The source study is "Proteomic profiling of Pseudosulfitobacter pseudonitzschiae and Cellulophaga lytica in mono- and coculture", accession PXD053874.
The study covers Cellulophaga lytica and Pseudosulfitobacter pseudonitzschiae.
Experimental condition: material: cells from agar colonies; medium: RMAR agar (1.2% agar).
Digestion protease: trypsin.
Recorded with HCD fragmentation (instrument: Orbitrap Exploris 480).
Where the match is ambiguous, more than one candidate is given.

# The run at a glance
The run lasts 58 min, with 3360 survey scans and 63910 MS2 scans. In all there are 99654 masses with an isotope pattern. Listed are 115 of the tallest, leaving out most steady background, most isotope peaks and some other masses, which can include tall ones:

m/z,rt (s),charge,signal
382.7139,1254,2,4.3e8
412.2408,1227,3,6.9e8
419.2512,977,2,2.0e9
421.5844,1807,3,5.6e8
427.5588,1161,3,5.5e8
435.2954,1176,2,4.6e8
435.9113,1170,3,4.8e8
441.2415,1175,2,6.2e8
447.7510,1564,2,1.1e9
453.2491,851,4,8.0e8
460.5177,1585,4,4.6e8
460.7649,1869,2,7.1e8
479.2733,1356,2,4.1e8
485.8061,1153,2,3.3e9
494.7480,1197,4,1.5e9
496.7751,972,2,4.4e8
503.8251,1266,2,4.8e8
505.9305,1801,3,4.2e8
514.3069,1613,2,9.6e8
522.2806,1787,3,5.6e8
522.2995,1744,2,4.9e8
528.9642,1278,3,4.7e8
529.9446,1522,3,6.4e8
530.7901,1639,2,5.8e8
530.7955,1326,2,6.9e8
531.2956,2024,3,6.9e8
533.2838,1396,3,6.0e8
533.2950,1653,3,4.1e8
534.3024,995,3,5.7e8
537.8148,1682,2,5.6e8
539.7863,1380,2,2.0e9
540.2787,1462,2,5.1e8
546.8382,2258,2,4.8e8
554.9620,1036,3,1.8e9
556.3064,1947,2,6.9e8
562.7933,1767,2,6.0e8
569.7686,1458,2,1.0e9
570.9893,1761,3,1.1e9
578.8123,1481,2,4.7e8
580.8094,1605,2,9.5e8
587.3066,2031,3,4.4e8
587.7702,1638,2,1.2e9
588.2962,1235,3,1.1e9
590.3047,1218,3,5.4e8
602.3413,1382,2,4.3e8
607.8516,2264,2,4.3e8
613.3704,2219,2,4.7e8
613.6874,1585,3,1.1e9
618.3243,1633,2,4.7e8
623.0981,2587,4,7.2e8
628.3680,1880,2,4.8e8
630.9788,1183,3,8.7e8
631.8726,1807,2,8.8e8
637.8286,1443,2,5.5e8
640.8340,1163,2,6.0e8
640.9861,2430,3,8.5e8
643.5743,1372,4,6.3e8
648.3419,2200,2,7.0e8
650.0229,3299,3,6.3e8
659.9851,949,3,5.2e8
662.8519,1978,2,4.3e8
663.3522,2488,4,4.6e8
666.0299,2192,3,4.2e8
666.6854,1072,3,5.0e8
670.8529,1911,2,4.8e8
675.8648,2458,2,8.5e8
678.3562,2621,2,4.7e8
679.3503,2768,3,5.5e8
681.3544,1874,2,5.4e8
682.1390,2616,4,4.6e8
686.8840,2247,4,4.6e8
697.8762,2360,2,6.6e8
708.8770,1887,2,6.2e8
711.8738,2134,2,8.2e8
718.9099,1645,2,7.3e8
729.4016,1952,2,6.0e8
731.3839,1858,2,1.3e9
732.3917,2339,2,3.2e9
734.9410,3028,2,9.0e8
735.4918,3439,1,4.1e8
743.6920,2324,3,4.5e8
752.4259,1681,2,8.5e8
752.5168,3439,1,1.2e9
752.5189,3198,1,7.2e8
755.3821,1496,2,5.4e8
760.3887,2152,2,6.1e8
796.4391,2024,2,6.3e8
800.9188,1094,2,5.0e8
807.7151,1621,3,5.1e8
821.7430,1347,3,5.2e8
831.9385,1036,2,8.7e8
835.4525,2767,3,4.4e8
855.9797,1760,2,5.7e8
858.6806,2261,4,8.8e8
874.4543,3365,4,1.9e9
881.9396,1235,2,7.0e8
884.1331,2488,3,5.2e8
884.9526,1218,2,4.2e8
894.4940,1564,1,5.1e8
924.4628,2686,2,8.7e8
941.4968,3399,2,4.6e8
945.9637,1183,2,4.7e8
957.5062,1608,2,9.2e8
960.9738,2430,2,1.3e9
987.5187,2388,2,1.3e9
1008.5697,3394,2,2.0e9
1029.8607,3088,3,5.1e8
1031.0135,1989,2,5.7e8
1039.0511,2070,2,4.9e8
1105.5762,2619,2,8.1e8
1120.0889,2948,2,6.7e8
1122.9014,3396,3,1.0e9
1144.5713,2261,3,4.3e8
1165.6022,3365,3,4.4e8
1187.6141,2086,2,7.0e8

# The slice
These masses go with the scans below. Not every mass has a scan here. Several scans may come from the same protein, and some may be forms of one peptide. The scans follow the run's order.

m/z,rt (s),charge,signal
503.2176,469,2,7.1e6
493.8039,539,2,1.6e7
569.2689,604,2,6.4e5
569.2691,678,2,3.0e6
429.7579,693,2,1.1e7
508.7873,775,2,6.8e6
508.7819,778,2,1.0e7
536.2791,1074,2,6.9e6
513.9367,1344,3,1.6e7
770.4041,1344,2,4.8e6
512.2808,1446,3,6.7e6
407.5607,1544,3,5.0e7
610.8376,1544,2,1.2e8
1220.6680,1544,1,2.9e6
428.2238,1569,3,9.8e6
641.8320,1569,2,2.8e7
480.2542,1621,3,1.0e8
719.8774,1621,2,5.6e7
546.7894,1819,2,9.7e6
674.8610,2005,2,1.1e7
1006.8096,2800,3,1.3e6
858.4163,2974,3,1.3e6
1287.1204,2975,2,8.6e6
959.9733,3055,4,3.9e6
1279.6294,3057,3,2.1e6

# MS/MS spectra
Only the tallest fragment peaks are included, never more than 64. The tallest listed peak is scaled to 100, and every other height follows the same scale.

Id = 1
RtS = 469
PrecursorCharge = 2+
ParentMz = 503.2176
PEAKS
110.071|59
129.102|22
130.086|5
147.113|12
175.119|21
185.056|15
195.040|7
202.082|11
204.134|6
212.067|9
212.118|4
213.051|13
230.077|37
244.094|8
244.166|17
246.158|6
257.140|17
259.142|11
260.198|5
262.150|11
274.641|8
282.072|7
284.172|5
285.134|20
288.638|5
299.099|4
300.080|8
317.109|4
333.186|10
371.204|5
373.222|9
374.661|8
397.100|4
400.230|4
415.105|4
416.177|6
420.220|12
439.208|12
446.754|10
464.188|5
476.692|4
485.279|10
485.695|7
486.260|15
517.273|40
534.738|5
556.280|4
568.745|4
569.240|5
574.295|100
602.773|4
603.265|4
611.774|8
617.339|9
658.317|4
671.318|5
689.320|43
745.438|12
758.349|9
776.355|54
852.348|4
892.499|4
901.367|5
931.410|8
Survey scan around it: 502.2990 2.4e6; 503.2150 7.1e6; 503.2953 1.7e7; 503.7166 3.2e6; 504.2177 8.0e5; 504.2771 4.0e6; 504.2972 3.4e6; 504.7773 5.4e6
Ions assigned: 175.119 y1, 262.150 y2, 333.186 y3, 420.220 y4, 517.273 y5, 259.142 y5(2+), 574.295 y6, 689.320 y7, 776.355 y8, 230.077 b2, 317.109 b3, 556.280 y6-18, 758.349 y8-18, 212.067 b2-18, 213.051 b2-17, 299.099 b3-18, 300.080 b3-17, 415.105 b4-17, 202.082 a2
Putative peptide: DNSDGPSASR
P(correct): 99%
Close rivals: none in contention

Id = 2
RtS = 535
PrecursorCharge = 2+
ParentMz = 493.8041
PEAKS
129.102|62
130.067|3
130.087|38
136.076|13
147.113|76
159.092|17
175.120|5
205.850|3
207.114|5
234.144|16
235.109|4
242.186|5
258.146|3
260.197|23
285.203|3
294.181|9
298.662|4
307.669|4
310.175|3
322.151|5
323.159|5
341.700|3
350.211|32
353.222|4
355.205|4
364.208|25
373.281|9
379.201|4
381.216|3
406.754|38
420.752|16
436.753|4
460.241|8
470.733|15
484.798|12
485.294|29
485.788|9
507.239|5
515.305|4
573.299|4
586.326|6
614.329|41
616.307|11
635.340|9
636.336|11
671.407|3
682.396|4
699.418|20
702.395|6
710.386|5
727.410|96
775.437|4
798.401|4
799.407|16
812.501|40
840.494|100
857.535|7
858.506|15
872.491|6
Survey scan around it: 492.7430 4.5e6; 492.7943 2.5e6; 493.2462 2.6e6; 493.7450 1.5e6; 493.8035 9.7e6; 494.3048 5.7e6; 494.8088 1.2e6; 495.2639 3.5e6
Ions assigned: 147.113 y1, 260.197 y2, 373.281 y3, 858.506 y7, 285.203 b2, 614.329 b5, 307.669 b5(2+), 727.410 b6, 364.208 b6(2+), 840.494 b7, 420.752 b7(2+), 129.102 y1-18, 130.087 y1-17, 242.186 y2-18, 298.662 b5-18(2+), 710.386 b6-17, 355.205 b6-18(2+), 699.418 a6, 812.501 a7, 484.798 prec-18(2+), 485.294 prec-17(2+)
Putative peptide: KRAEELLK
P(correct): 99%
Close rivals: none in contention

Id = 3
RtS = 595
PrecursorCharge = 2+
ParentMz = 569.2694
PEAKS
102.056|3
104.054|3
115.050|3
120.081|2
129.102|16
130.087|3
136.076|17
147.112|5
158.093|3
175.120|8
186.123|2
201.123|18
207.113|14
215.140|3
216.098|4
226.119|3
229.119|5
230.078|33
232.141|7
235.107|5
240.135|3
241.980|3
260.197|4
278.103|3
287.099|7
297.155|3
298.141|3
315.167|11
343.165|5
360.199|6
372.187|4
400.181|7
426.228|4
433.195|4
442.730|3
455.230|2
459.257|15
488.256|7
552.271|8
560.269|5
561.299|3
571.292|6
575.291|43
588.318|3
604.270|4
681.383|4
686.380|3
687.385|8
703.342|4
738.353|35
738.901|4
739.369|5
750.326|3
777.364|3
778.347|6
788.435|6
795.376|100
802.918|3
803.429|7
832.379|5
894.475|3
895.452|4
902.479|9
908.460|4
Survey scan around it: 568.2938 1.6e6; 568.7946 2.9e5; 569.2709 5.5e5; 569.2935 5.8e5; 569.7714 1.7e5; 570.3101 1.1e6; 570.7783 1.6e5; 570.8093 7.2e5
Ions assigned: 175.120 y1, 232.141 y2, 360.199 y3, 488.256 y4, 575.291 y5, 738.353 y6, 795.376 y7, 908.460 y8, 115.050 b2, 230.078 b3, 343.165 b4, 400.181 b5, 778.347 b8, 158.093 y1-17, 777.364 y7-18, 315.167 a4, 372.187 a5, 560.269 prec-18(2+), 201.123 internal DL-28, 216.098 internal SQ, 229.119 internal DL, 136.076 imm Y
Putative peptide: GGDLGYSQQGR
P(correct): 99%
Close rivals: none in contention

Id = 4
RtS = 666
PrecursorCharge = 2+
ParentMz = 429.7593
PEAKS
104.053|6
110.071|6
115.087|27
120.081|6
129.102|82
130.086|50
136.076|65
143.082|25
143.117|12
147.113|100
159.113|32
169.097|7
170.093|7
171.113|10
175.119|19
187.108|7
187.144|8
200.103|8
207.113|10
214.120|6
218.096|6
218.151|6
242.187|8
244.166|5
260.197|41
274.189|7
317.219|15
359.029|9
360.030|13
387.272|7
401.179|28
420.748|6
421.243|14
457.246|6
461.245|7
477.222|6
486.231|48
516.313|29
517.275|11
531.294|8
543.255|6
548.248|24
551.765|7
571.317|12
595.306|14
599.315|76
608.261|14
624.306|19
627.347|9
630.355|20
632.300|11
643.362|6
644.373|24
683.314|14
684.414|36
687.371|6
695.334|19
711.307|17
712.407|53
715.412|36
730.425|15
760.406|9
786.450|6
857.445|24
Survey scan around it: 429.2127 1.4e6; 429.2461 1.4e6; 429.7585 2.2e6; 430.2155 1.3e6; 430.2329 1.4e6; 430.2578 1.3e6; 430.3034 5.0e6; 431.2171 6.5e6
Compared with scan 2, the neutral mass is about 128.09 Da lighter. Recurring here: scan 2's y1 and y2. Moved by the same mass: scan 2's b5 to 486.231 (b4 here), b6 to 599.315 (b5 here).
Ions assigned: 147.113 y1, 260.197 y2, 486.231 b4, 599.315 b5, 129.102 y1-18, 130.086 y1-17, 242.187 y2-18, 571.317 a5, 420.748 prec-18(2+), 421.243 prec-17(2+)
Putative peptide: RAEELLK
P(correct): 55%
Close rivals: another sequence or form, 45%
Another precursor seems to contribute: AAAQEIVR/2 at m/z 429.25, with 143.082 b2, 175.119 y1, 214.120 b3, 274.189 y2, 387.272 y3, 516.313 y4, 644.373 y5, 715.412 y6, 786.450 y7

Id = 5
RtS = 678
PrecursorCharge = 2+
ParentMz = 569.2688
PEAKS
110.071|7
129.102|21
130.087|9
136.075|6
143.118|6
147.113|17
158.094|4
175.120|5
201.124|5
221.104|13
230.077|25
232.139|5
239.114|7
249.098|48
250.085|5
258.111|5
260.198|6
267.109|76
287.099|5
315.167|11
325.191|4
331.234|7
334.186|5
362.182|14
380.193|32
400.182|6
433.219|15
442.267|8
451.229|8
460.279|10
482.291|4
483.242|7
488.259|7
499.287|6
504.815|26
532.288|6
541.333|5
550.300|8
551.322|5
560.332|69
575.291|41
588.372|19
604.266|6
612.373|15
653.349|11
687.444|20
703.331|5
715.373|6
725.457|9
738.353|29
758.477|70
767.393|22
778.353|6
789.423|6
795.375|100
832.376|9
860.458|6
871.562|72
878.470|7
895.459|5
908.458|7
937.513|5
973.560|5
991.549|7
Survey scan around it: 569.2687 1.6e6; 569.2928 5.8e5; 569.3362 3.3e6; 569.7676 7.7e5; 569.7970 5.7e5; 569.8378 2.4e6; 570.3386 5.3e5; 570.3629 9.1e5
The same precursor as scan 3. Recurring here: that scan's b5, y1, y2, y4, y5, y6, y7 and y8.
Ions assigned: 175.120 y1, 232.139 y2, 488.259 y4, 575.291 y5, 738.353 y6, 795.375 y7, 908.458 y8, 230.077 b3, 400.182 b5, 158.094 y1-17, 778.353 y7-17, 136.075 imm Y
Putative peptide: GGDLGYSQQGR
P(correct): 99%
Close rivals: none in contention
Another precursor seems to contribute: EHIAVKEALK/2 at m/z 569.34, with 147.113 y1, 260.198 y2, 267.109 b2, 331.234 y3, 380.193 b3, 451.229 b4, 460.279 y4, 550.300 b5, 588.372 y5, 687.444 y6, 758.477 y7, 871.562 y8, 878.470 b8

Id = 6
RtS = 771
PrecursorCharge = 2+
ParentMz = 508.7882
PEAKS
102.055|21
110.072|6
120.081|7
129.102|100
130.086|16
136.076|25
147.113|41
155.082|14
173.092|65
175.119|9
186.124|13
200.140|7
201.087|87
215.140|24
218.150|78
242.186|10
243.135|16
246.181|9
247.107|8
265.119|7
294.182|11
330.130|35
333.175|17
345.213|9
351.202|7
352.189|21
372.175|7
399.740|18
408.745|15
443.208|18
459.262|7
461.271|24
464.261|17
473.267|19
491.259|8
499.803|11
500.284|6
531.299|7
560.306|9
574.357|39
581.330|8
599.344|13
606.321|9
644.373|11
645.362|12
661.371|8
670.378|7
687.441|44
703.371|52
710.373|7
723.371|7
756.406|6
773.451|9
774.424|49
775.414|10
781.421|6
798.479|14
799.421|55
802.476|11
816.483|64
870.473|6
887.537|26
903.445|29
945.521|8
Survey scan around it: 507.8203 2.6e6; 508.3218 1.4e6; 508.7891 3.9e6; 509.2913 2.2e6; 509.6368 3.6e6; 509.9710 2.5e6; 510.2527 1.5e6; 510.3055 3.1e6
Ions assigned: 147.113 y1, 218.150 y2, 333.175 y3, 461.271 y4, 574.357 y5, 687.441 y6, 816.483 y7, 408.745 y7(2+), 945.521 y8, 473.267 y8(2+), 201.087 b2, 330.130 b3, 799.421 b7, 129.102 y1-18, 130.086 y1-17, 200.140 y2-18, 798.479 y7-18, 399.740 y7-18(2+), 464.261 y8-18(2+), 173.092 a2, 215.140 internal EL-28, 242.186 internal LK, 243.135 internal EL, 372.175 internal EEL, 102.055 imm E
Putative peptide: AEELLKDAK
P(correct): 99%
Close rivals: none in contention

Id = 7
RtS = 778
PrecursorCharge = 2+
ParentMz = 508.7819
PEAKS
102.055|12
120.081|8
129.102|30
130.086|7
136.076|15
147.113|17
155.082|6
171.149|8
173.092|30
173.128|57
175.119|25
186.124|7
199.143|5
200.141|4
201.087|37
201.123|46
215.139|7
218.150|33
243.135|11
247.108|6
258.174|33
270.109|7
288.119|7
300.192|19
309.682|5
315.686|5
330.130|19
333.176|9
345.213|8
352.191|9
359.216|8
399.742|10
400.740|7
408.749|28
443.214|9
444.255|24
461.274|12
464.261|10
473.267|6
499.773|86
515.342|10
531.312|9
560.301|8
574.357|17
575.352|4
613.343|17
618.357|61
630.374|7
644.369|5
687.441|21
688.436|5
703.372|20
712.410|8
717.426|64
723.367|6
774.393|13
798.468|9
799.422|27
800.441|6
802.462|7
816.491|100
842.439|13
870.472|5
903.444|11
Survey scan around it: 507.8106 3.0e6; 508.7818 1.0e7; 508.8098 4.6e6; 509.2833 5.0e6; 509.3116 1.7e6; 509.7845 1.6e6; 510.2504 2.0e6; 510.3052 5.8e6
Same precursor as scan 6 and at about the same time. Shared peaks include that scan's y2, y3, y4, y5, y6, y7, y7(2+) and y8(2+).
Ions assigned: 147.113 y1, 218.150 y2, 333.176 y3, 461.274 y4, 574.357 y5, 687.441 y6, 816.491 y7, 408.749 y7(2+), 473.267 y8(2+), 201.087 b2, 330.130 b3, 443.214 b4, 799.422 b7, 129.102 y1-18, 130.086 y1-17, 200.141 y2-18, 201.123 y2-17, 798.468 y7-18, 399.742 y7-18(2+), 464.261 y8-18(2+), 173.092 a2, 215.139 internal EL-28, 243.135 internal EL, 102.055 imm E
Putative peptide: AEELLKDAK
P(correct): 90%
Close rivals: none in contention
Another precursor seems to contribute: ESAVDAIRR/2 at m/z 508.78, with 175.119 y1, 288.119 b3, 515.342 y4, 630.374 y5, 842.439 b8

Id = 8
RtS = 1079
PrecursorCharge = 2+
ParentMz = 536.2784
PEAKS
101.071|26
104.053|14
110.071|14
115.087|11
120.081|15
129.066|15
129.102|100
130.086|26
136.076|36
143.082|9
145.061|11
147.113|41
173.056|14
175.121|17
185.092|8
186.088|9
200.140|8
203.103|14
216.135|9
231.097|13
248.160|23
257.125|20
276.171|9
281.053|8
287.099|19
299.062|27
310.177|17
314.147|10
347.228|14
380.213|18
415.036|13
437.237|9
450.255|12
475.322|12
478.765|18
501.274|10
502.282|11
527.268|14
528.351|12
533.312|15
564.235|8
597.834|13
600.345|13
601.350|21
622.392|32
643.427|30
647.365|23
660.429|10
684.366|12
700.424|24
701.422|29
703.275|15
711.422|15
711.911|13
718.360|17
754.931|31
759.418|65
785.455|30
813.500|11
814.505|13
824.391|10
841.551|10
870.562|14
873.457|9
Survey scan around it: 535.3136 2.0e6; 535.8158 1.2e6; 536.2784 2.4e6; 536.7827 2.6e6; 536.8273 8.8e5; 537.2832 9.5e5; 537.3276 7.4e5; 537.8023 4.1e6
Ions assigned: 147.113 y1, 248.160 y2, 347.228 y3, 475.322 y4, 622.392 y5, 785.455 y6, 450.255 y7(2+), 478.765 y8(2+), 173.056 b2, 287.099 b3, 824.391 b7, 129.102 y1-18, 130.086 y1-17, 145.061 a2, 527.268 prec-18(2+), 120.081 imm F, 136.076 imm Y
Putative peptide: DGNYFKVTK
P(correct): 99%
Close rivals: none in contention

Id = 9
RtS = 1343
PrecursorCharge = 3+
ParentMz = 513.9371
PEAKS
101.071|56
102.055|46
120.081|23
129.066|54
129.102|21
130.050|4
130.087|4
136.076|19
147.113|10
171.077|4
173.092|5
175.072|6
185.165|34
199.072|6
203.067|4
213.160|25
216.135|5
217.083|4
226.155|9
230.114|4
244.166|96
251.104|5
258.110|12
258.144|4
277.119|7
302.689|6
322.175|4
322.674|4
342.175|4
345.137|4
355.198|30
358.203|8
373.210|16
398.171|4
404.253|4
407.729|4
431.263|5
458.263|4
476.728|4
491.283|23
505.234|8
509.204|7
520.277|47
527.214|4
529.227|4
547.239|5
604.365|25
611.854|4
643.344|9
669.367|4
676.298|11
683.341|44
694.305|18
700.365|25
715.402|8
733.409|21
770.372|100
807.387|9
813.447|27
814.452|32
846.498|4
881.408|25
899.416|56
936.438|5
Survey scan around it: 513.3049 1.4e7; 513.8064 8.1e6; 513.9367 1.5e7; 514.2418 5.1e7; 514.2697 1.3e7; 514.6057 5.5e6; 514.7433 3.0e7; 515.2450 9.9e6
Ions assigned: 147.113 y1, 404.253 y3, 491.283 y4, 604.365 y5, 302.689 y5(2+), 733.409 y6, 846.498 y7, 611.854 y10(2+), 669.367 y11(2+), 203.067 b2, 547.239 b5, 694.305 b6, 807.387 b7, 936.438 b8, 129.102 y1-18, 130.087 y1-17, 258.144 y2-18, 715.402 y6-18, 358.203 y6-18(2+), 529.227 b5-18, 676.298 b6-18, 175.072 a2, 102.055 imm E, 120.081 imm F
Putative peptide: DSDKTFLELSKEK
P(correct): 99%
Close rivals: none in contention
Another precursor seems to contribute: GAESYFEPK/2 at m/z 514.24, with 129.066 b2, 244.166 y2, 258.110 b3, 373.210 y3, 520.277 y4, 683.341 y5, 770.372 y6, 899.416 y7

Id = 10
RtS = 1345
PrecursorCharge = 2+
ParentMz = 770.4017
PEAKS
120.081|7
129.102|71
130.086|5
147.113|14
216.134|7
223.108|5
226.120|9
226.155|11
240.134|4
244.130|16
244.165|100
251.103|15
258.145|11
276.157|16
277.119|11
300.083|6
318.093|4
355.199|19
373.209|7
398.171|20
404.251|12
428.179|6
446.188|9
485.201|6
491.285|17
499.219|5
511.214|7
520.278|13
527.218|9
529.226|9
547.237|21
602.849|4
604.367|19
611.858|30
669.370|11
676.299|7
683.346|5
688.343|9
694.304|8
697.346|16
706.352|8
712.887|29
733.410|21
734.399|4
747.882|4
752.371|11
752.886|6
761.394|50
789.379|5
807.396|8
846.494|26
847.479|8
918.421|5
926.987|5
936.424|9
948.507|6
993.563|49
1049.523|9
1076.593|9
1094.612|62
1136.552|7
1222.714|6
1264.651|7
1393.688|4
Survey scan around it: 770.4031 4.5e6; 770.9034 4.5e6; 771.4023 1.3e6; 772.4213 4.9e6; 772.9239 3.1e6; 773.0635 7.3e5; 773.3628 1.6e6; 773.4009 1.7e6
Same neutral mass as scan 9, in a different charge state and at about the same time. The peaks in common include scan 9's y1, y3, y4, y5, y6, y7, y10(2+) and y11(2+).
Ions assigned: 147.113 y1, 276.157 y2, 404.251 y3, 491.285 y4, 604.367 y5, 733.410 y6, 846.494 y7, 993.563 y8, 1094.612 y9, 1222.714 y10, 611.858 y10(2+), 669.370 y11(2+), 712.887 y12(2+), 318.093 b3, 446.188 b4, 547.237 b5, 694.304 b6, 807.396 b7, 936.424 b8, 1049.523 b9, 1136.552 b10, 1264.651 b11, 1393.688 b12, 697.346 b12(2+), 129.102 y1-18, 130.086 y1-17, 258.145 y2-18, 1076.593 y9-18, 602.849 y10-18(2+), 300.083 b3-18, 428.179 b4-18, 529.226 b5-18, 676.299 b6-18, 789.379 b7-18, 918.421 b8-18, 688.343 b12-18(2+), 761.394 prec-18(2+), 216.134 internal SK, 244.130 internal DK, 120.081 imm F
Putative peptide: DSDKTFLELSKEK
P(correct): 99%
Close rivals: none in contention

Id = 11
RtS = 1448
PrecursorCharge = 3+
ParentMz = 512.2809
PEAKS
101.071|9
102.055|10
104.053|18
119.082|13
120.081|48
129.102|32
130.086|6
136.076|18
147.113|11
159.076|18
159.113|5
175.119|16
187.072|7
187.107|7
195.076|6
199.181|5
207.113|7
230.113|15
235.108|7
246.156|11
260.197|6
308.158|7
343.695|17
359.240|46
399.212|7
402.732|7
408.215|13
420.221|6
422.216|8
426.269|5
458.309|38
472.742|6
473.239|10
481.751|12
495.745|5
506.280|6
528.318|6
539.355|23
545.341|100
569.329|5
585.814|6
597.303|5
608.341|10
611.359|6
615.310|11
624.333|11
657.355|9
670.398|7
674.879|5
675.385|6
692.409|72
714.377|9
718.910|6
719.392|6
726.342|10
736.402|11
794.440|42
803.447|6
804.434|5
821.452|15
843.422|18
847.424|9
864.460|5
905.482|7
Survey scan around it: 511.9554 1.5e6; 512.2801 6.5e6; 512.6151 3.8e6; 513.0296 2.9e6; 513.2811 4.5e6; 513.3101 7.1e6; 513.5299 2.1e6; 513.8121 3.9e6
Ions assigned: 175.119 y1, 246.156 y2, 359.240 y3, 458.309 y4, 545.341 y5, 692.409 y6, 821.452 y7, 674.879 y12(2+), 187.072 b2, 615.310 b6, 308.158 b6(2+), 714.377 b7, 843.422 b8, 422.216 b8(2+), 495.745 b9(2+), 528.318 y5-17, 675.385 y6-17, 803.447 y7-18, 597.303 b6-18, 159.076 a2, 506.280 prec-18(3+), 159.113 internal SV-28, 187.107 internal SV, 207.113 internal FS-28, 235.108 internal FS, 102.055 imm E, 120.081 imm F
Putative peptide: DAKKGDVEFSVLAR
P(correct): 99%
Close rivals: none in contention

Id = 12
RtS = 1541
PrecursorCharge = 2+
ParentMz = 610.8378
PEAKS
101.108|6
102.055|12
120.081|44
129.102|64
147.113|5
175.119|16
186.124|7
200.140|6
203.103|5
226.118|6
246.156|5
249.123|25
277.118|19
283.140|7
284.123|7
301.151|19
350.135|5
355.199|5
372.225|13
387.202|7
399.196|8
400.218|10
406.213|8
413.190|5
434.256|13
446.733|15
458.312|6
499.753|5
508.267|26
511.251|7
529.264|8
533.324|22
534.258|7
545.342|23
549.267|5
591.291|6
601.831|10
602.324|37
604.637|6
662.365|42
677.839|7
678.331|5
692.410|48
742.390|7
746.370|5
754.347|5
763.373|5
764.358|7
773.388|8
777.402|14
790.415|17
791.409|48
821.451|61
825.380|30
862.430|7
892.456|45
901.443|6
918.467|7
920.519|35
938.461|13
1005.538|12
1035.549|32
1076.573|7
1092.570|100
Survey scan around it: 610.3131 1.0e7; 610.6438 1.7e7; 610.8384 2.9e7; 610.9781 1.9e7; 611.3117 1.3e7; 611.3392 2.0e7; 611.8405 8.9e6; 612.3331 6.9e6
Relative to scan 11, the neutral mass is about 314.16 Da lighter. Recurring here: scan 11's y1, y2, y4, y5, y6 and y7. Shifted by that mass: that scan's b6 to 301.151 (b3 here), b7 to 400.218 (b4 here), b8 to 529.264 (b5 here).
Ions assigned: 175.119 y1, 246.156 y2, 458.312 y4, 545.342 y5, 692.410 y6, 821.451 y7, 920.519 y8, 1035.549 y9, 1092.570 y10, 186.124 b2, 301.151 b3, 400.218 b4, 529.264 b5, 862.430 b8, 283.140 b3-18, 284.123 b3-17, 511.251 b5-18, 101.108 a1, 372.225 a4, 601.831 prec-18(2+), 602.324 prec-17(2+), 102.055 imm E, 120.081 imm F
Putative peptide: KGDVEFSVLAR
P(correct): 99%
Close rivals: none in contention
Another precursor seems to contribute: FEAKDYALTEEVMRK/3 at m/z 610.64, with 147.113 y1, 277.118 b2, 434.256 y3, 533.324 y4, 662.365 y5, 754.347 b6, 791.409 y6, 825.380 b7, 892.456 y7, 938.461 b8, 1005.538 y8, 1076.573 y9

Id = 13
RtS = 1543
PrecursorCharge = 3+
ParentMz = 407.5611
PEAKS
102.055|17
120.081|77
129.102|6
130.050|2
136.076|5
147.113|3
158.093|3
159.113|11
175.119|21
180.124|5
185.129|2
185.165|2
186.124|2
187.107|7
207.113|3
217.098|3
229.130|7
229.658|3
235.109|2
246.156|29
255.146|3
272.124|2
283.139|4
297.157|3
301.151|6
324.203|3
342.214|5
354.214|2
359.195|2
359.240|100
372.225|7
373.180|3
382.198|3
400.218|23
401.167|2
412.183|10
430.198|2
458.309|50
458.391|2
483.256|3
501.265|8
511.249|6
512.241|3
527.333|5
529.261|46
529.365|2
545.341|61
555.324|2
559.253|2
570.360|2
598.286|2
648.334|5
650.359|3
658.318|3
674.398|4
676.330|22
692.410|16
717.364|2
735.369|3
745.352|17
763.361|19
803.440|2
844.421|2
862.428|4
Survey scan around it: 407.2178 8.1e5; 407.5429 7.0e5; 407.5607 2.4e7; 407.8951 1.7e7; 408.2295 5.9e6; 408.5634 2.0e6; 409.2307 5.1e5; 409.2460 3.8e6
The same neutral mass as scan 12, at another charge and at about the same time. Recurring here: scan 12's b4, b5, b8, y1, y2, y4, y5 and y6.
Ions assigned: 175.119 y1, 246.156 y2, 359.240 y3, 180.124 y3(2+), 458.309 y4, 229.658 y4(2+), 545.341 y5, 692.410 y6, 186.124 b2, 301.151 b3, 400.218 b4, 529.261 b5, 676.330 b6, 763.361 b7, 862.428 b8, 158.093 y1-17, 229.130 y2-17, 342.214 y3-17, 527.333 y5-18, 674.398 y6-18, 803.440 y7-18, 283.139 b3-18, 511.249 b5-18, 512.241 b5-17, 658.318 b6-18, 745.352 b7-18, 373.180 b7-18(2+), 844.421 b8-18, 372.225 a4, 501.265 a5, 648.334 a6, 735.369 a7, 159.113 internal SV-28, 185.129 internal LA, 187.107 internal SV, 207.113 internal FS-28, 217.098 internal FS-18, 235.109 internal FS, 272.124 internal GDV, 401.167 internal GDVE, 102.055 imm E, 120.081 imm F
Putative peptide: KGDVEFSVLAR
P(correct): 99%
Close rivals: none in contention

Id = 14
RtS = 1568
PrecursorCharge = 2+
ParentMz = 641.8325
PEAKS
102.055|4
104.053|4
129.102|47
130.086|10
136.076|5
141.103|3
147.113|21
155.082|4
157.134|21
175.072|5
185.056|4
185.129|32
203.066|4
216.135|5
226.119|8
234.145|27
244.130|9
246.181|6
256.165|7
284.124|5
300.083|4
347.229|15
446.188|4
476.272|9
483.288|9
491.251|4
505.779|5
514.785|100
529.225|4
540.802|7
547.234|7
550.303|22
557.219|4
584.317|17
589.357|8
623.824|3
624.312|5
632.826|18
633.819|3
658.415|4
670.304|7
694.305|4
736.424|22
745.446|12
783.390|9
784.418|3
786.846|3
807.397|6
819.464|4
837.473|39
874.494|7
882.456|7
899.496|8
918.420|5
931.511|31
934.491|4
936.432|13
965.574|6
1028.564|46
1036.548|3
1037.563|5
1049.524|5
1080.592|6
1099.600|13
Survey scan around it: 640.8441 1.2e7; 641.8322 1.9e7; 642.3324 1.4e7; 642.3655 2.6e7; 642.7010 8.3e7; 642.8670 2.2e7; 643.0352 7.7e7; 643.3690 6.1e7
Against scan 10, this peptide measures about 257.14 Da lighter. The peaks in common include scan 10's b4, b5, b6, b7, b8, b9 and y1. Moved by the same mass: scan 10's y4 to 234.145 (y2 here), y5 to 347.229 (y3 here), y6 to 476.272 (y4 here), y7 to 589.357 (y5 here), y8 to 736.424 (y6 here).
Ions assigned: 147.113 y1, 234.145 y2, 347.229 y3, 476.272 y4, 589.357 y5, 736.424 y6, 837.473 y7, 965.574 y8, 483.288 y8(2+), 1080.592 y9, 540.802 y9(2+), 584.317 y10(2+), 203.066 b2, 446.188 b4, 547.234 b5, 694.305 b6, 807.397 b7, 936.432 b8, 1049.524 b9, 129.102 y1-18, 130.086 y1-17, 216.135 y2-18, 819.464 y7-18, 185.056 b2-18, 300.083 b3-18, 529.225 b5-18, 918.420 b8-18, 175.072 a2, 632.826 prec-18(2+), 491.251 internal TFLE, 102.055 imm E
Putative peptide: DSDKTFLELSK
P(correct): 99%
Close rivals: none in contention
Another precursor seems to contribute: AIAPGESGELLVK/2 at m/z 642.37, with 185.129 b2, 246.181 y2, 256.165 b3, 658.415 y6, 745.446 y7, 874.494 y8, 931.511 y9, 1028.564 y10, 1099.600 y11

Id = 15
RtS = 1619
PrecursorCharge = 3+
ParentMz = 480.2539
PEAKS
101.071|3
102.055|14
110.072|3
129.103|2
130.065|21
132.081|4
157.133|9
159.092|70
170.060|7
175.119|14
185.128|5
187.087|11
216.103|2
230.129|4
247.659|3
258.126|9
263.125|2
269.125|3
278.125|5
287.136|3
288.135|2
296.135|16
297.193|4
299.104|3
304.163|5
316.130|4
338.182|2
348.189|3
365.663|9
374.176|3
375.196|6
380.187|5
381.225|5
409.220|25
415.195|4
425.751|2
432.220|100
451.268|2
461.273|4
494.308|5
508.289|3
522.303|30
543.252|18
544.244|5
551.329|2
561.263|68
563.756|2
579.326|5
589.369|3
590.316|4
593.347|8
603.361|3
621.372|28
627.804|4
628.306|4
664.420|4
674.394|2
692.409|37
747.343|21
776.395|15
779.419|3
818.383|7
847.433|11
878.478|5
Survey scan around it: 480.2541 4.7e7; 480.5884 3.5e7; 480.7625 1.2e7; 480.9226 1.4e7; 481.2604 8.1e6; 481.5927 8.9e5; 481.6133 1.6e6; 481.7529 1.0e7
Ions assigned: 175.119 y1, 304.163 y2, 375.196 y3, 432.220 y4, 561.263 y5, 747.343 y6, 374.176 y6(2+), 818.383 y7, 296.135 b3, 409.220 b4, 522.303 b5, 621.372 b6, 692.409 b7, 287.136 y2-17, 415.195 y4-17, 543.252 y5-18, 365.663 y6-17(2+), 278.125 b3-18, 603.361 b6-18, 674.394 b7-18, 381.225 a4, 494.308 a5, 230.129 internal AW-28, 258.126 internal AW, 288.135 internal WE-28, 316.130 internal WE, 338.182 internal SHI, 451.268 internal SHIL, 102.055 imm E, 110.072 imm H, 159.092 imm W
Putative peptide: ASHILVAWEGAER
P(correct): 99%
Close rivals: none in contention

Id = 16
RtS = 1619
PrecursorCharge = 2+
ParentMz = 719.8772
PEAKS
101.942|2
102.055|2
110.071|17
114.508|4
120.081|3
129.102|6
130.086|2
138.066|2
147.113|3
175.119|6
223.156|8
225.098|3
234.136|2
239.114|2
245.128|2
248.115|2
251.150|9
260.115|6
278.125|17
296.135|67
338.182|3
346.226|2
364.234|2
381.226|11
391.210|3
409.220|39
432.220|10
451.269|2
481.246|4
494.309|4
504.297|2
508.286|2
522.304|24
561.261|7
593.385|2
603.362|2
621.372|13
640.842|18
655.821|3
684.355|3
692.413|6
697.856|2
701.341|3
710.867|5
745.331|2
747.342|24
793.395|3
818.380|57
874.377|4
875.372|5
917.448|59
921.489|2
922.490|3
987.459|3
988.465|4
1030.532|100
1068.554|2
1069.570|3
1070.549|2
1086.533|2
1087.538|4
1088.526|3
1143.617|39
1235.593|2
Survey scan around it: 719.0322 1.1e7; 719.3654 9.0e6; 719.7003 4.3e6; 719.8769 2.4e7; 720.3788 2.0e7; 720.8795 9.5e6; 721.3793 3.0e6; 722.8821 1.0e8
Same neutral mass as scan 15, in a different charge state and at about the same time. Shared peaks include that scan's b5, b6, b7, y1, y4, y5, y6 and y7.
Ions assigned: 175.119 y1, 432.220 y4, 561.261 y5, 747.342 y6, 818.380 y7, 917.448 y8, 1030.532 y9, 1143.617 y10, 640.842 y11(2+), 684.355 y12(2+), 296.135 b3, 409.220 b4, 522.304 b5, 621.372 b6, 692.413 b7, 278.125 b3-18, 391.210 b4-18, 504.297 b5-18, 603.362 b6-18, 381.226 a4, 494.309 a5, 710.867 prec-18(2+), 223.156 internal HI-28, 225.098 internal SH, 251.150 internal HI, 338.182 internal SHI, 364.234 internal HIL, 451.269 internal SHIL, 102.055 imm E, 110.071 imm H
Putative peptide: ASHILVAWEGAER
P(correct): 99%
Close rivals: none in contention
Another precursor seems to contribute: RVEMNDELVFKDTSETIK/3 at m/z 718.70, with 147.113 y1, 745.331 b6, 793.395 y7, 874.377 b7, 921.489 y8, 987.459 b8, 1068.554 y9

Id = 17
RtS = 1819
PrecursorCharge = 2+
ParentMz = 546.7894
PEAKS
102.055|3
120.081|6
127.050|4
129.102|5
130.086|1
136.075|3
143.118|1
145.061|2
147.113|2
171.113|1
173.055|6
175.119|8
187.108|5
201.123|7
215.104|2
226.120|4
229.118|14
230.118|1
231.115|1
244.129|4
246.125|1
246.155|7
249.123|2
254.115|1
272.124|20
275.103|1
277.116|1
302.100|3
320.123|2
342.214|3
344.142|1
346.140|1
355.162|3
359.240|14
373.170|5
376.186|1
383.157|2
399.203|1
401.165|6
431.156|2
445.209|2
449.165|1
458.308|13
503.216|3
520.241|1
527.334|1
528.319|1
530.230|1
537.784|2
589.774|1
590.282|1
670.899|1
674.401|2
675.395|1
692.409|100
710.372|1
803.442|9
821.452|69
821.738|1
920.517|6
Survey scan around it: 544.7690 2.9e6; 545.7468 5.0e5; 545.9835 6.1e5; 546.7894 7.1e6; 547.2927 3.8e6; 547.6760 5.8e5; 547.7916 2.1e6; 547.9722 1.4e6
Compared with scan 12, this peptide measures about 128.10 Da lighter. Shared peaks include that scan's y1, y2, y4, y6, y7 and y8. Moved by the same mass: that scan's b3 to 173.055 (b2 here), b4 to 272.124 (b3 here), b5 to 401.165 (b4 here).
Ions assigned: 175.119 y1, 246.155 y2, 359.240 y3, 458.308 y4, 692.409 y6, 821.452 y7, 920.517 y8, 173.055 b2, 272.124 b3, 401.165 b4, 342.214 y3-17, 527.334 y5-18, 528.319 y5-17, 674.401 y6-18, 803.442 y7-18, 254.115 b3-18, 383.157 b4-18, 530.230 b5-18, 145.061 a2, 244.129 a3, 373.170 a4, 537.784 prec-18(2+), 187.108 internal SV, 201.123 internal VE-28, 215.104 internal DV, 229.118 internal VE, 249.123 internal EF-28, 277.116 internal EF, 376.186 internal VEF, 102.055 imm E, 120.081 imm F
Putative peptide: GDVEFSVLAR
P(correct): 99%
Close rivals: none in contention

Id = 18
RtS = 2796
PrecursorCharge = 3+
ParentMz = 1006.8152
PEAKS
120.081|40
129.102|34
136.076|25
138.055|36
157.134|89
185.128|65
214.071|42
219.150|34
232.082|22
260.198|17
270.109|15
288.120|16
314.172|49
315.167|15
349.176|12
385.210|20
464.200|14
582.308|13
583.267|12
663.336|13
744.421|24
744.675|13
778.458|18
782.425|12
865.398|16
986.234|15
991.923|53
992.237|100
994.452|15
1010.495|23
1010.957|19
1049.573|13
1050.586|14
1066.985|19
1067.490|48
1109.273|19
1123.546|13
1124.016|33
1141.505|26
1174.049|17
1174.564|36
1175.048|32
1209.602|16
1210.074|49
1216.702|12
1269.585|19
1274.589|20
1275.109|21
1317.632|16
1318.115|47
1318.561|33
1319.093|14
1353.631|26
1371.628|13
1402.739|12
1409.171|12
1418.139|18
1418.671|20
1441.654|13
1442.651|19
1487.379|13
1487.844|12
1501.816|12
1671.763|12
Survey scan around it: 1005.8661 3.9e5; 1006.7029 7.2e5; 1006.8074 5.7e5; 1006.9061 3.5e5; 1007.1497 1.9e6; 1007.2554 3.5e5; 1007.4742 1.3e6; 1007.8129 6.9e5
Ions assigned: 349.176 y3, 464.200 y4, 663.336 y6, 865.398 y8, 994.452 y9, 1141.505 y10, 1269.585 y11, 1441.654 y13, 1671.763 y15, 1066.985 y19(2+), 1123.546 y20(2+), 1174.049 y21(2+), 1317.632 y24(2+), 185.128 b2, 314.172 b3, 385.210 b4, 129.102 y1-18, 583.267 b6-18, 157.134 a2, 270.109 internal EAS-18, 288.120 internal EAS, 315.167 internal INS, 120.081 imm F, 1067.490 y19(2+)+i, 1442.651 y13+i
Putative peptide: AIEASEATINSLFTEATQFESDAKDSDK
P(correct): 90%
Close rivals: none in contention

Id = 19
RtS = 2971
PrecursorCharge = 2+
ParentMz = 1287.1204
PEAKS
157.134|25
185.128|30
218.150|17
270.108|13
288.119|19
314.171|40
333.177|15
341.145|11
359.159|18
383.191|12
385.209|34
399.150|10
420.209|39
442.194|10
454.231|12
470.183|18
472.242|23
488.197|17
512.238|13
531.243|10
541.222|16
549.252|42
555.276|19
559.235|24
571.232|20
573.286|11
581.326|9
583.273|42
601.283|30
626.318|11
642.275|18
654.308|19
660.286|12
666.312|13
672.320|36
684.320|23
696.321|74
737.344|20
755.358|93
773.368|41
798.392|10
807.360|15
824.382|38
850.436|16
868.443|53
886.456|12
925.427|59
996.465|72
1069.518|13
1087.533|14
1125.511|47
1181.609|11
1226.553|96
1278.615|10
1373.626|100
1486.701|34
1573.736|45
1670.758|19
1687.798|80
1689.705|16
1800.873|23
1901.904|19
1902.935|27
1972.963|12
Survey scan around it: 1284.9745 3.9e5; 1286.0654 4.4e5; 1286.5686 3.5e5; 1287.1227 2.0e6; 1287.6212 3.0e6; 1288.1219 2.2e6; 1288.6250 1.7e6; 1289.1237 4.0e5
Compared with scan 18, this peptide measures about 445.20 Da lighter. Shared peaks include that scan's b2, b3 and b4. Shifted by that mass: that scan's y8 to 420.209 (y4 here), y9 to 549.252 (y5 here), y10 to 696.321 (y6 here), y11 to 824.382 (y7 here), y13 to 996.465 (y9 here).
Ions assigned: 218.150 y2, 333.177 y3, 420.209 y4, 549.252 y5, 696.321 y6, 824.382 y7, 925.427 y8, 996.465 y9, 1125.511 y10, 1226.553 y11, 1373.626 y12, 1486.701 y13, 1573.736 y14, 1687.798 y15, 1800.873 y16, 1901.904 y17, 1972.963 y18, 185.128 b2, 314.171 b3, 385.209 b4, 472.242 b5, 601.283 b6, 672.320 b7, 773.368 b8, 886.456 b9, 1087.533 b11, 531.243 y5-18, 807.360 y7-17, 1670.758 y15-17, 454.231 b5-18, 583.273 b6-18, 654.308 b7-18, 755.358 b8-18, 868.443 b9-18, 1069.518 b11-18, 157.134 a2, 573.286 a6, 1278.615 prec-17(2+), 270.108 internal EAS-18, 288.119 internal EAS, 359.159 internal ASEA
Putative peptide: AIEASEATINSLFTEATQFESDAK
P(correct): 99%
Close rivals: none in contention

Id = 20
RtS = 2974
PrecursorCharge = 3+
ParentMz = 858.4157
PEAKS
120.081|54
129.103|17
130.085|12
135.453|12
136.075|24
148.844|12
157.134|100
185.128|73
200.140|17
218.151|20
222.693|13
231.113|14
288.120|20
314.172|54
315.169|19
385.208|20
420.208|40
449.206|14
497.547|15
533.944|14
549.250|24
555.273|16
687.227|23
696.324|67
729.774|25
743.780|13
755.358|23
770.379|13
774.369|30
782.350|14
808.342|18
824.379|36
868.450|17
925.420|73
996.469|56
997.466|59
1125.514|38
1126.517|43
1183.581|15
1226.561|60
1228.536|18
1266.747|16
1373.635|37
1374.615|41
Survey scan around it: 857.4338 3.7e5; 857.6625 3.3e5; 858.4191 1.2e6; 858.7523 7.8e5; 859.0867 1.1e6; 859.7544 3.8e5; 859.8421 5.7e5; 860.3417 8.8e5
Same neutral mass as scan 19, in a different charge state and at about the same time. The peaks in common include scan 19's y5, y6, y7, y8, y9, y10, y11 and y12.
Ions assigned: 218.151 y2, 420.208 y4, 549.250 y5, 696.324 y6, 824.379 y7, 925.420 y8, 996.469 y9, 1125.514 y10, 1226.561 y11, 1373.635 y12, 185.128 b2, 314.172 b3, 385.208 b4, 129.103 y1-18, 130.085 y1-17, 200.140 y2-18, 315.169 y3-18, 755.358 b8-18, 868.450 b9-18, 1183.581 b12-17, 157.134 a2, 288.120 internal EAS, 449.206 internal FTEA, 120.081 imm F, 997.466 y9+i, 1126.517 y10+i
Putative peptide: AIEASEATINSLFTEATQFESDAK
P(correct): 99%
Close rivals: none in contention

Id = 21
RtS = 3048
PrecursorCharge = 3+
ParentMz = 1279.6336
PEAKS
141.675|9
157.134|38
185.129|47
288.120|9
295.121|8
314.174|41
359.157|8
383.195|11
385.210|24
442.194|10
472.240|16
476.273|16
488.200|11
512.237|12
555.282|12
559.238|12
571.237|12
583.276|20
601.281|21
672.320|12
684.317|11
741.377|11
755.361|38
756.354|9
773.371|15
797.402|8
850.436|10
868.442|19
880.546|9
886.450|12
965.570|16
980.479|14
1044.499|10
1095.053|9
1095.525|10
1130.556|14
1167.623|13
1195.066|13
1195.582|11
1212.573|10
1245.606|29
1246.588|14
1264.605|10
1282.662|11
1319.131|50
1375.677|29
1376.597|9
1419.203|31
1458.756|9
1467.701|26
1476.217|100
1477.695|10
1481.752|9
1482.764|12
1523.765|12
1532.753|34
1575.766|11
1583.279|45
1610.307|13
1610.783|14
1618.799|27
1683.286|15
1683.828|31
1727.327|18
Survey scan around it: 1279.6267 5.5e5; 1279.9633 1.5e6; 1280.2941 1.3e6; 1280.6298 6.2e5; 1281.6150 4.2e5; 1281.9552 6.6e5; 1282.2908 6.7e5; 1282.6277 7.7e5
Relative to scan 18, the neutral mass is about 818.46 Da heavier. Shared peaks include that scan's b2, b3 and b4. Moved by the same mass, divided by the ion's charge: scan 18's y3 to 1167.623 (y10 here), y4 to 1282.662 (y11 here), y8 to 1683.828 (y15 here), y19(2+) to 1476.217 (y26(2+) here), y20(2+) to 1532.753 (y27(2+) here).
Ions assigned: 476.273 y4, 965.570 y8, 1167.623 y10, 1282.662 y11, 1683.828 y15, 980.479 y17(2+), 1044.499 y18(2+), 1095.053 y19(2+), 1130.556 y20(2+), 1195.066 y21(2+), 1245.606 y22(2+), 1319.131 y23(2+), 1375.677 y24(2+), 1419.203 y25(2+), 1476.217 y26(2+), 1532.753 y27(2+), 1583.279 y28(2+), 1618.799 y29(2+), 185.129 b2, 314.174 b3, 385.210 b4, 472.240 b5, 601.281 b6, 672.320 b7, 773.371 b8, 886.450 b9, 1467.701 y26-17(2+), 1523.765 y27-18(2+), 1610.307 y29-17(2+), 583.276 b6-18, 755.361 b8-18, 868.442 b9-18, 157.134 a2, 288.120 internal EAS, 359.157 internal ASEA
Putative peptide: AIEASEATINSLFTEATQFESDAKDSDKTFLELSK
P(correct): 99%
Close rivals: none in contention

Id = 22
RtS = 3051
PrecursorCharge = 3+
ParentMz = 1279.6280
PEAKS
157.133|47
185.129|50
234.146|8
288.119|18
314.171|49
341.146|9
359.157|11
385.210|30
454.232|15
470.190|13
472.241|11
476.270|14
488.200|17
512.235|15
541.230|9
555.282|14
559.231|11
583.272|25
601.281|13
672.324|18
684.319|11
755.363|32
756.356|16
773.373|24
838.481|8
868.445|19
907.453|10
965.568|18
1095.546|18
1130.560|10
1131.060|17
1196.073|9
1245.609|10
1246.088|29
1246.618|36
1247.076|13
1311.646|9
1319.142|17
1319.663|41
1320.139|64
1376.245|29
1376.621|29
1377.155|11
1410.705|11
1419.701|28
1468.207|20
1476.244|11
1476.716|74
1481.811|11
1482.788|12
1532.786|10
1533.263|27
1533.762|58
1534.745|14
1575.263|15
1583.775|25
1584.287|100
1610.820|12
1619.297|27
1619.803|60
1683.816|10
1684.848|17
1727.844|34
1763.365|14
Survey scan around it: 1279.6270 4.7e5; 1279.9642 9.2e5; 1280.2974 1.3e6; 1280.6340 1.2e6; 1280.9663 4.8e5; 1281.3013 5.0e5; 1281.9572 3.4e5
Same precursor as scan 21 and at about the same time. Recurring here: scan 21's b7, b8, y4, y8, y15, y20(2+), y22(2+) and y23(2+).
Ions assigned: 234.146 y2, 476.270 y4, 965.568 y8, 1481.811 y13, 1683.816 y15, 1130.560 y20(2+), 1245.609 y22(2+), 1319.142 y23(2+), 185.129 b2, 314.171 b3, 385.210 b4, 472.241 b5, 601.281 b6, 672.324 b7, 773.373 b8, 454.232 b5-18, 583.272 b6-18, 755.363 b8-18, 868.445 b9-18, 157.133 a2, 288.119 internal EAS, 359.157 internal ASEA, 1131.060 y20(2+)+i
Putative peptide: AIEASEATINSLFTEATQFESDAKDSDKTFLELSK
P(correct): 90%
Close rivals: none in contention

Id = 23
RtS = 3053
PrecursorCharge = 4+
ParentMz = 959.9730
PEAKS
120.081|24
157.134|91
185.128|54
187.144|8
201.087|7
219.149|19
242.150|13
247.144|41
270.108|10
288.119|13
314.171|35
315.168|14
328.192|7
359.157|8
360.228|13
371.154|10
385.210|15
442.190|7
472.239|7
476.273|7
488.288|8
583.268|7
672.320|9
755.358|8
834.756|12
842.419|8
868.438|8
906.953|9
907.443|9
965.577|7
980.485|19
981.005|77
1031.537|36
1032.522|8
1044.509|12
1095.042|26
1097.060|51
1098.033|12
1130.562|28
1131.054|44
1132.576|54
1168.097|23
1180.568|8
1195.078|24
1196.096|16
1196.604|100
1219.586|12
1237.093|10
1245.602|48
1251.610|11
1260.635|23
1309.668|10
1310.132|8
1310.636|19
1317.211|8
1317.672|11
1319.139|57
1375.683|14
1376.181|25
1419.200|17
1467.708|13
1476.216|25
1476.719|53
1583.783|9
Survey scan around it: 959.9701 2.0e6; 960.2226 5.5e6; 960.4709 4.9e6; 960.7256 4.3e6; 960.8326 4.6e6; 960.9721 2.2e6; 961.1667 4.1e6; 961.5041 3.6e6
The same neutral mass as scan 22, at another charge and at about the same time. The peaks in common include that scan's b4, b5, b7, y4, y8, y20(2+), y22(2+) and y23(2+).
Ions assigned: 476.273 y4, 965.577 y8, 842.419 y15(2+), 906.953 y16(2+), 980.485 y17(2+), 1044.509 y18(2+), 1095.042 y19(2+), 1130.562 y20(2+), 1195.078 y21(2+), 1245.602 y22(2+), 1319.139 y23(2+), 1375.683 y24(2+), 1419.200 y25(2+), 1476.216 y26(2+), 185.128 b2, 314.171 b3, 385.210 b4, 472.239 b5, 672.320 b7, 1237.093 y22-17(2+), 1310.132 y23-18(2+), 1310.636 y23-17(2+), 1467.708 y26-17(2+), 583.268 b6-18, 755.358 b8-18, 868.438 b9-18, 157.134 a2, 201.087 internal EA, 270.108 internal EAS-18, 288.119 internal EAS, 315.168 internal INS, 359.157 internal ASEA, 120.081 imm F, 1131.054 y20(2+)+i, 1376.181 y24(2+)+i, 1476.719 y26(2+)+i
Putative peptide: AIEASEATINSLFTEATQFESDAKDSDKTFLELSK
P(correct): 99%
Close rivals: none in contention

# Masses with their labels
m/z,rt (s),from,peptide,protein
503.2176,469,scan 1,DNSDGPSASR,Periplasmic chaperone PpiD (F0RCF1)
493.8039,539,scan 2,KRAEELLK,Periplasmic chaperone PpiD (F0RCF1)
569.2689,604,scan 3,GGDLGYSQQGR,Periplasmic chaperone PpiD (F0RCF1)
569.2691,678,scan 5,GGDLGYSQQGR,Periplasmic chaperone PpiD (F0RCF1)
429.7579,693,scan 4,RAEELLK (uncertain),"Periplasmic chaperone PpiD (F0RCF1), if the peptide is right"
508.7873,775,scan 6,AEELLKDAK,Periplasmic chaperone PpiD (F0RCF1)
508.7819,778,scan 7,AEELLKDAK,Periplasmic chaperone PpiD (F0RCF1)
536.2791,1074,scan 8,DGNYFKVTK,Periplasmic chaperone PpiD (F0RCF1)
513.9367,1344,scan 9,DSDKTFLELSKEK,Periplasmic chaperone PpiD (F0RCF1)
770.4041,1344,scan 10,DSDKTFLELSKEK,Periplasmic chaperone PpiD (F0RCF1)
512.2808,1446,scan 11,DAKKGDVEFSVLAR,Periplasmic chaperone PpiD (F0RCF1)
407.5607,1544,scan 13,KGDVEFSVLAR,Periplasmic chaperone PpiD (F0RCF1)
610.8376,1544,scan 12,KGDVEFSVLAR,Periplasmic chaperone PpiD (F0RCF1)
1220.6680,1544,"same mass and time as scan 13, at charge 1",KGDVEFSVLAR,Periplasmic chaperone PpiD (F0RCF1)
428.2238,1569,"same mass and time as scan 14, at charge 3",DSDKTFLELSK,Periplasmic chaperone PpiD (F0RCF1)
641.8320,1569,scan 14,DSDKTFLELSK,Periplasmic chaperone PpiD (F0RCF1)
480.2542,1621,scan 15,ASHILVAWEGAER,Periplasmic chaperone PpiD (F0RCF1)
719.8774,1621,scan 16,ASHILVAWEGAER,Periplasmic chaperone PpiD (F0RCF1)
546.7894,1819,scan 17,GDVEFSVLAR,Periplasmic chaperone PpiD (F0RCF1)
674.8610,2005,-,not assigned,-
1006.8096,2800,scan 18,AIEASEATINSLFTEATQFESDAKDSDK,Periplasmic chaperone PpiD (F0RCF1)
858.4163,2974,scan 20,AIEASEATINSLFTEATQFESDAK,Periplasmic chaperone PpiD (F0RCF1)
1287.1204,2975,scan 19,AIEASEATINSLFTEATQFESDAK,Periplasmic chaperone PpiD (F0RCF1)
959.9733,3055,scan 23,AIEASEATINSLFTEATQFESDAKDSDKTFLELSK,Periplasmic chaperone PpiD (F0RCF1)
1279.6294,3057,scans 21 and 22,AIEASEATINSLFTEATQFESDAKDSDKTFLELSK,Periplasmic chaperone PpiD (F0RCF1)

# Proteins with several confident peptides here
- Scans 1, 2, 3, 5, 6, 7, 8, 9, 10, 11, 12, 13, 14, 15, 16, 17, 18, 19, 20, 21, 22 and 23: 14 peptides of Periplasmic chaperone PpiD (Celly_0796, F0RCF1). These scans cover residues 327-335, 347-359, 373-415 and 461-497 of its 700 residues. Scan 4 may belong here too.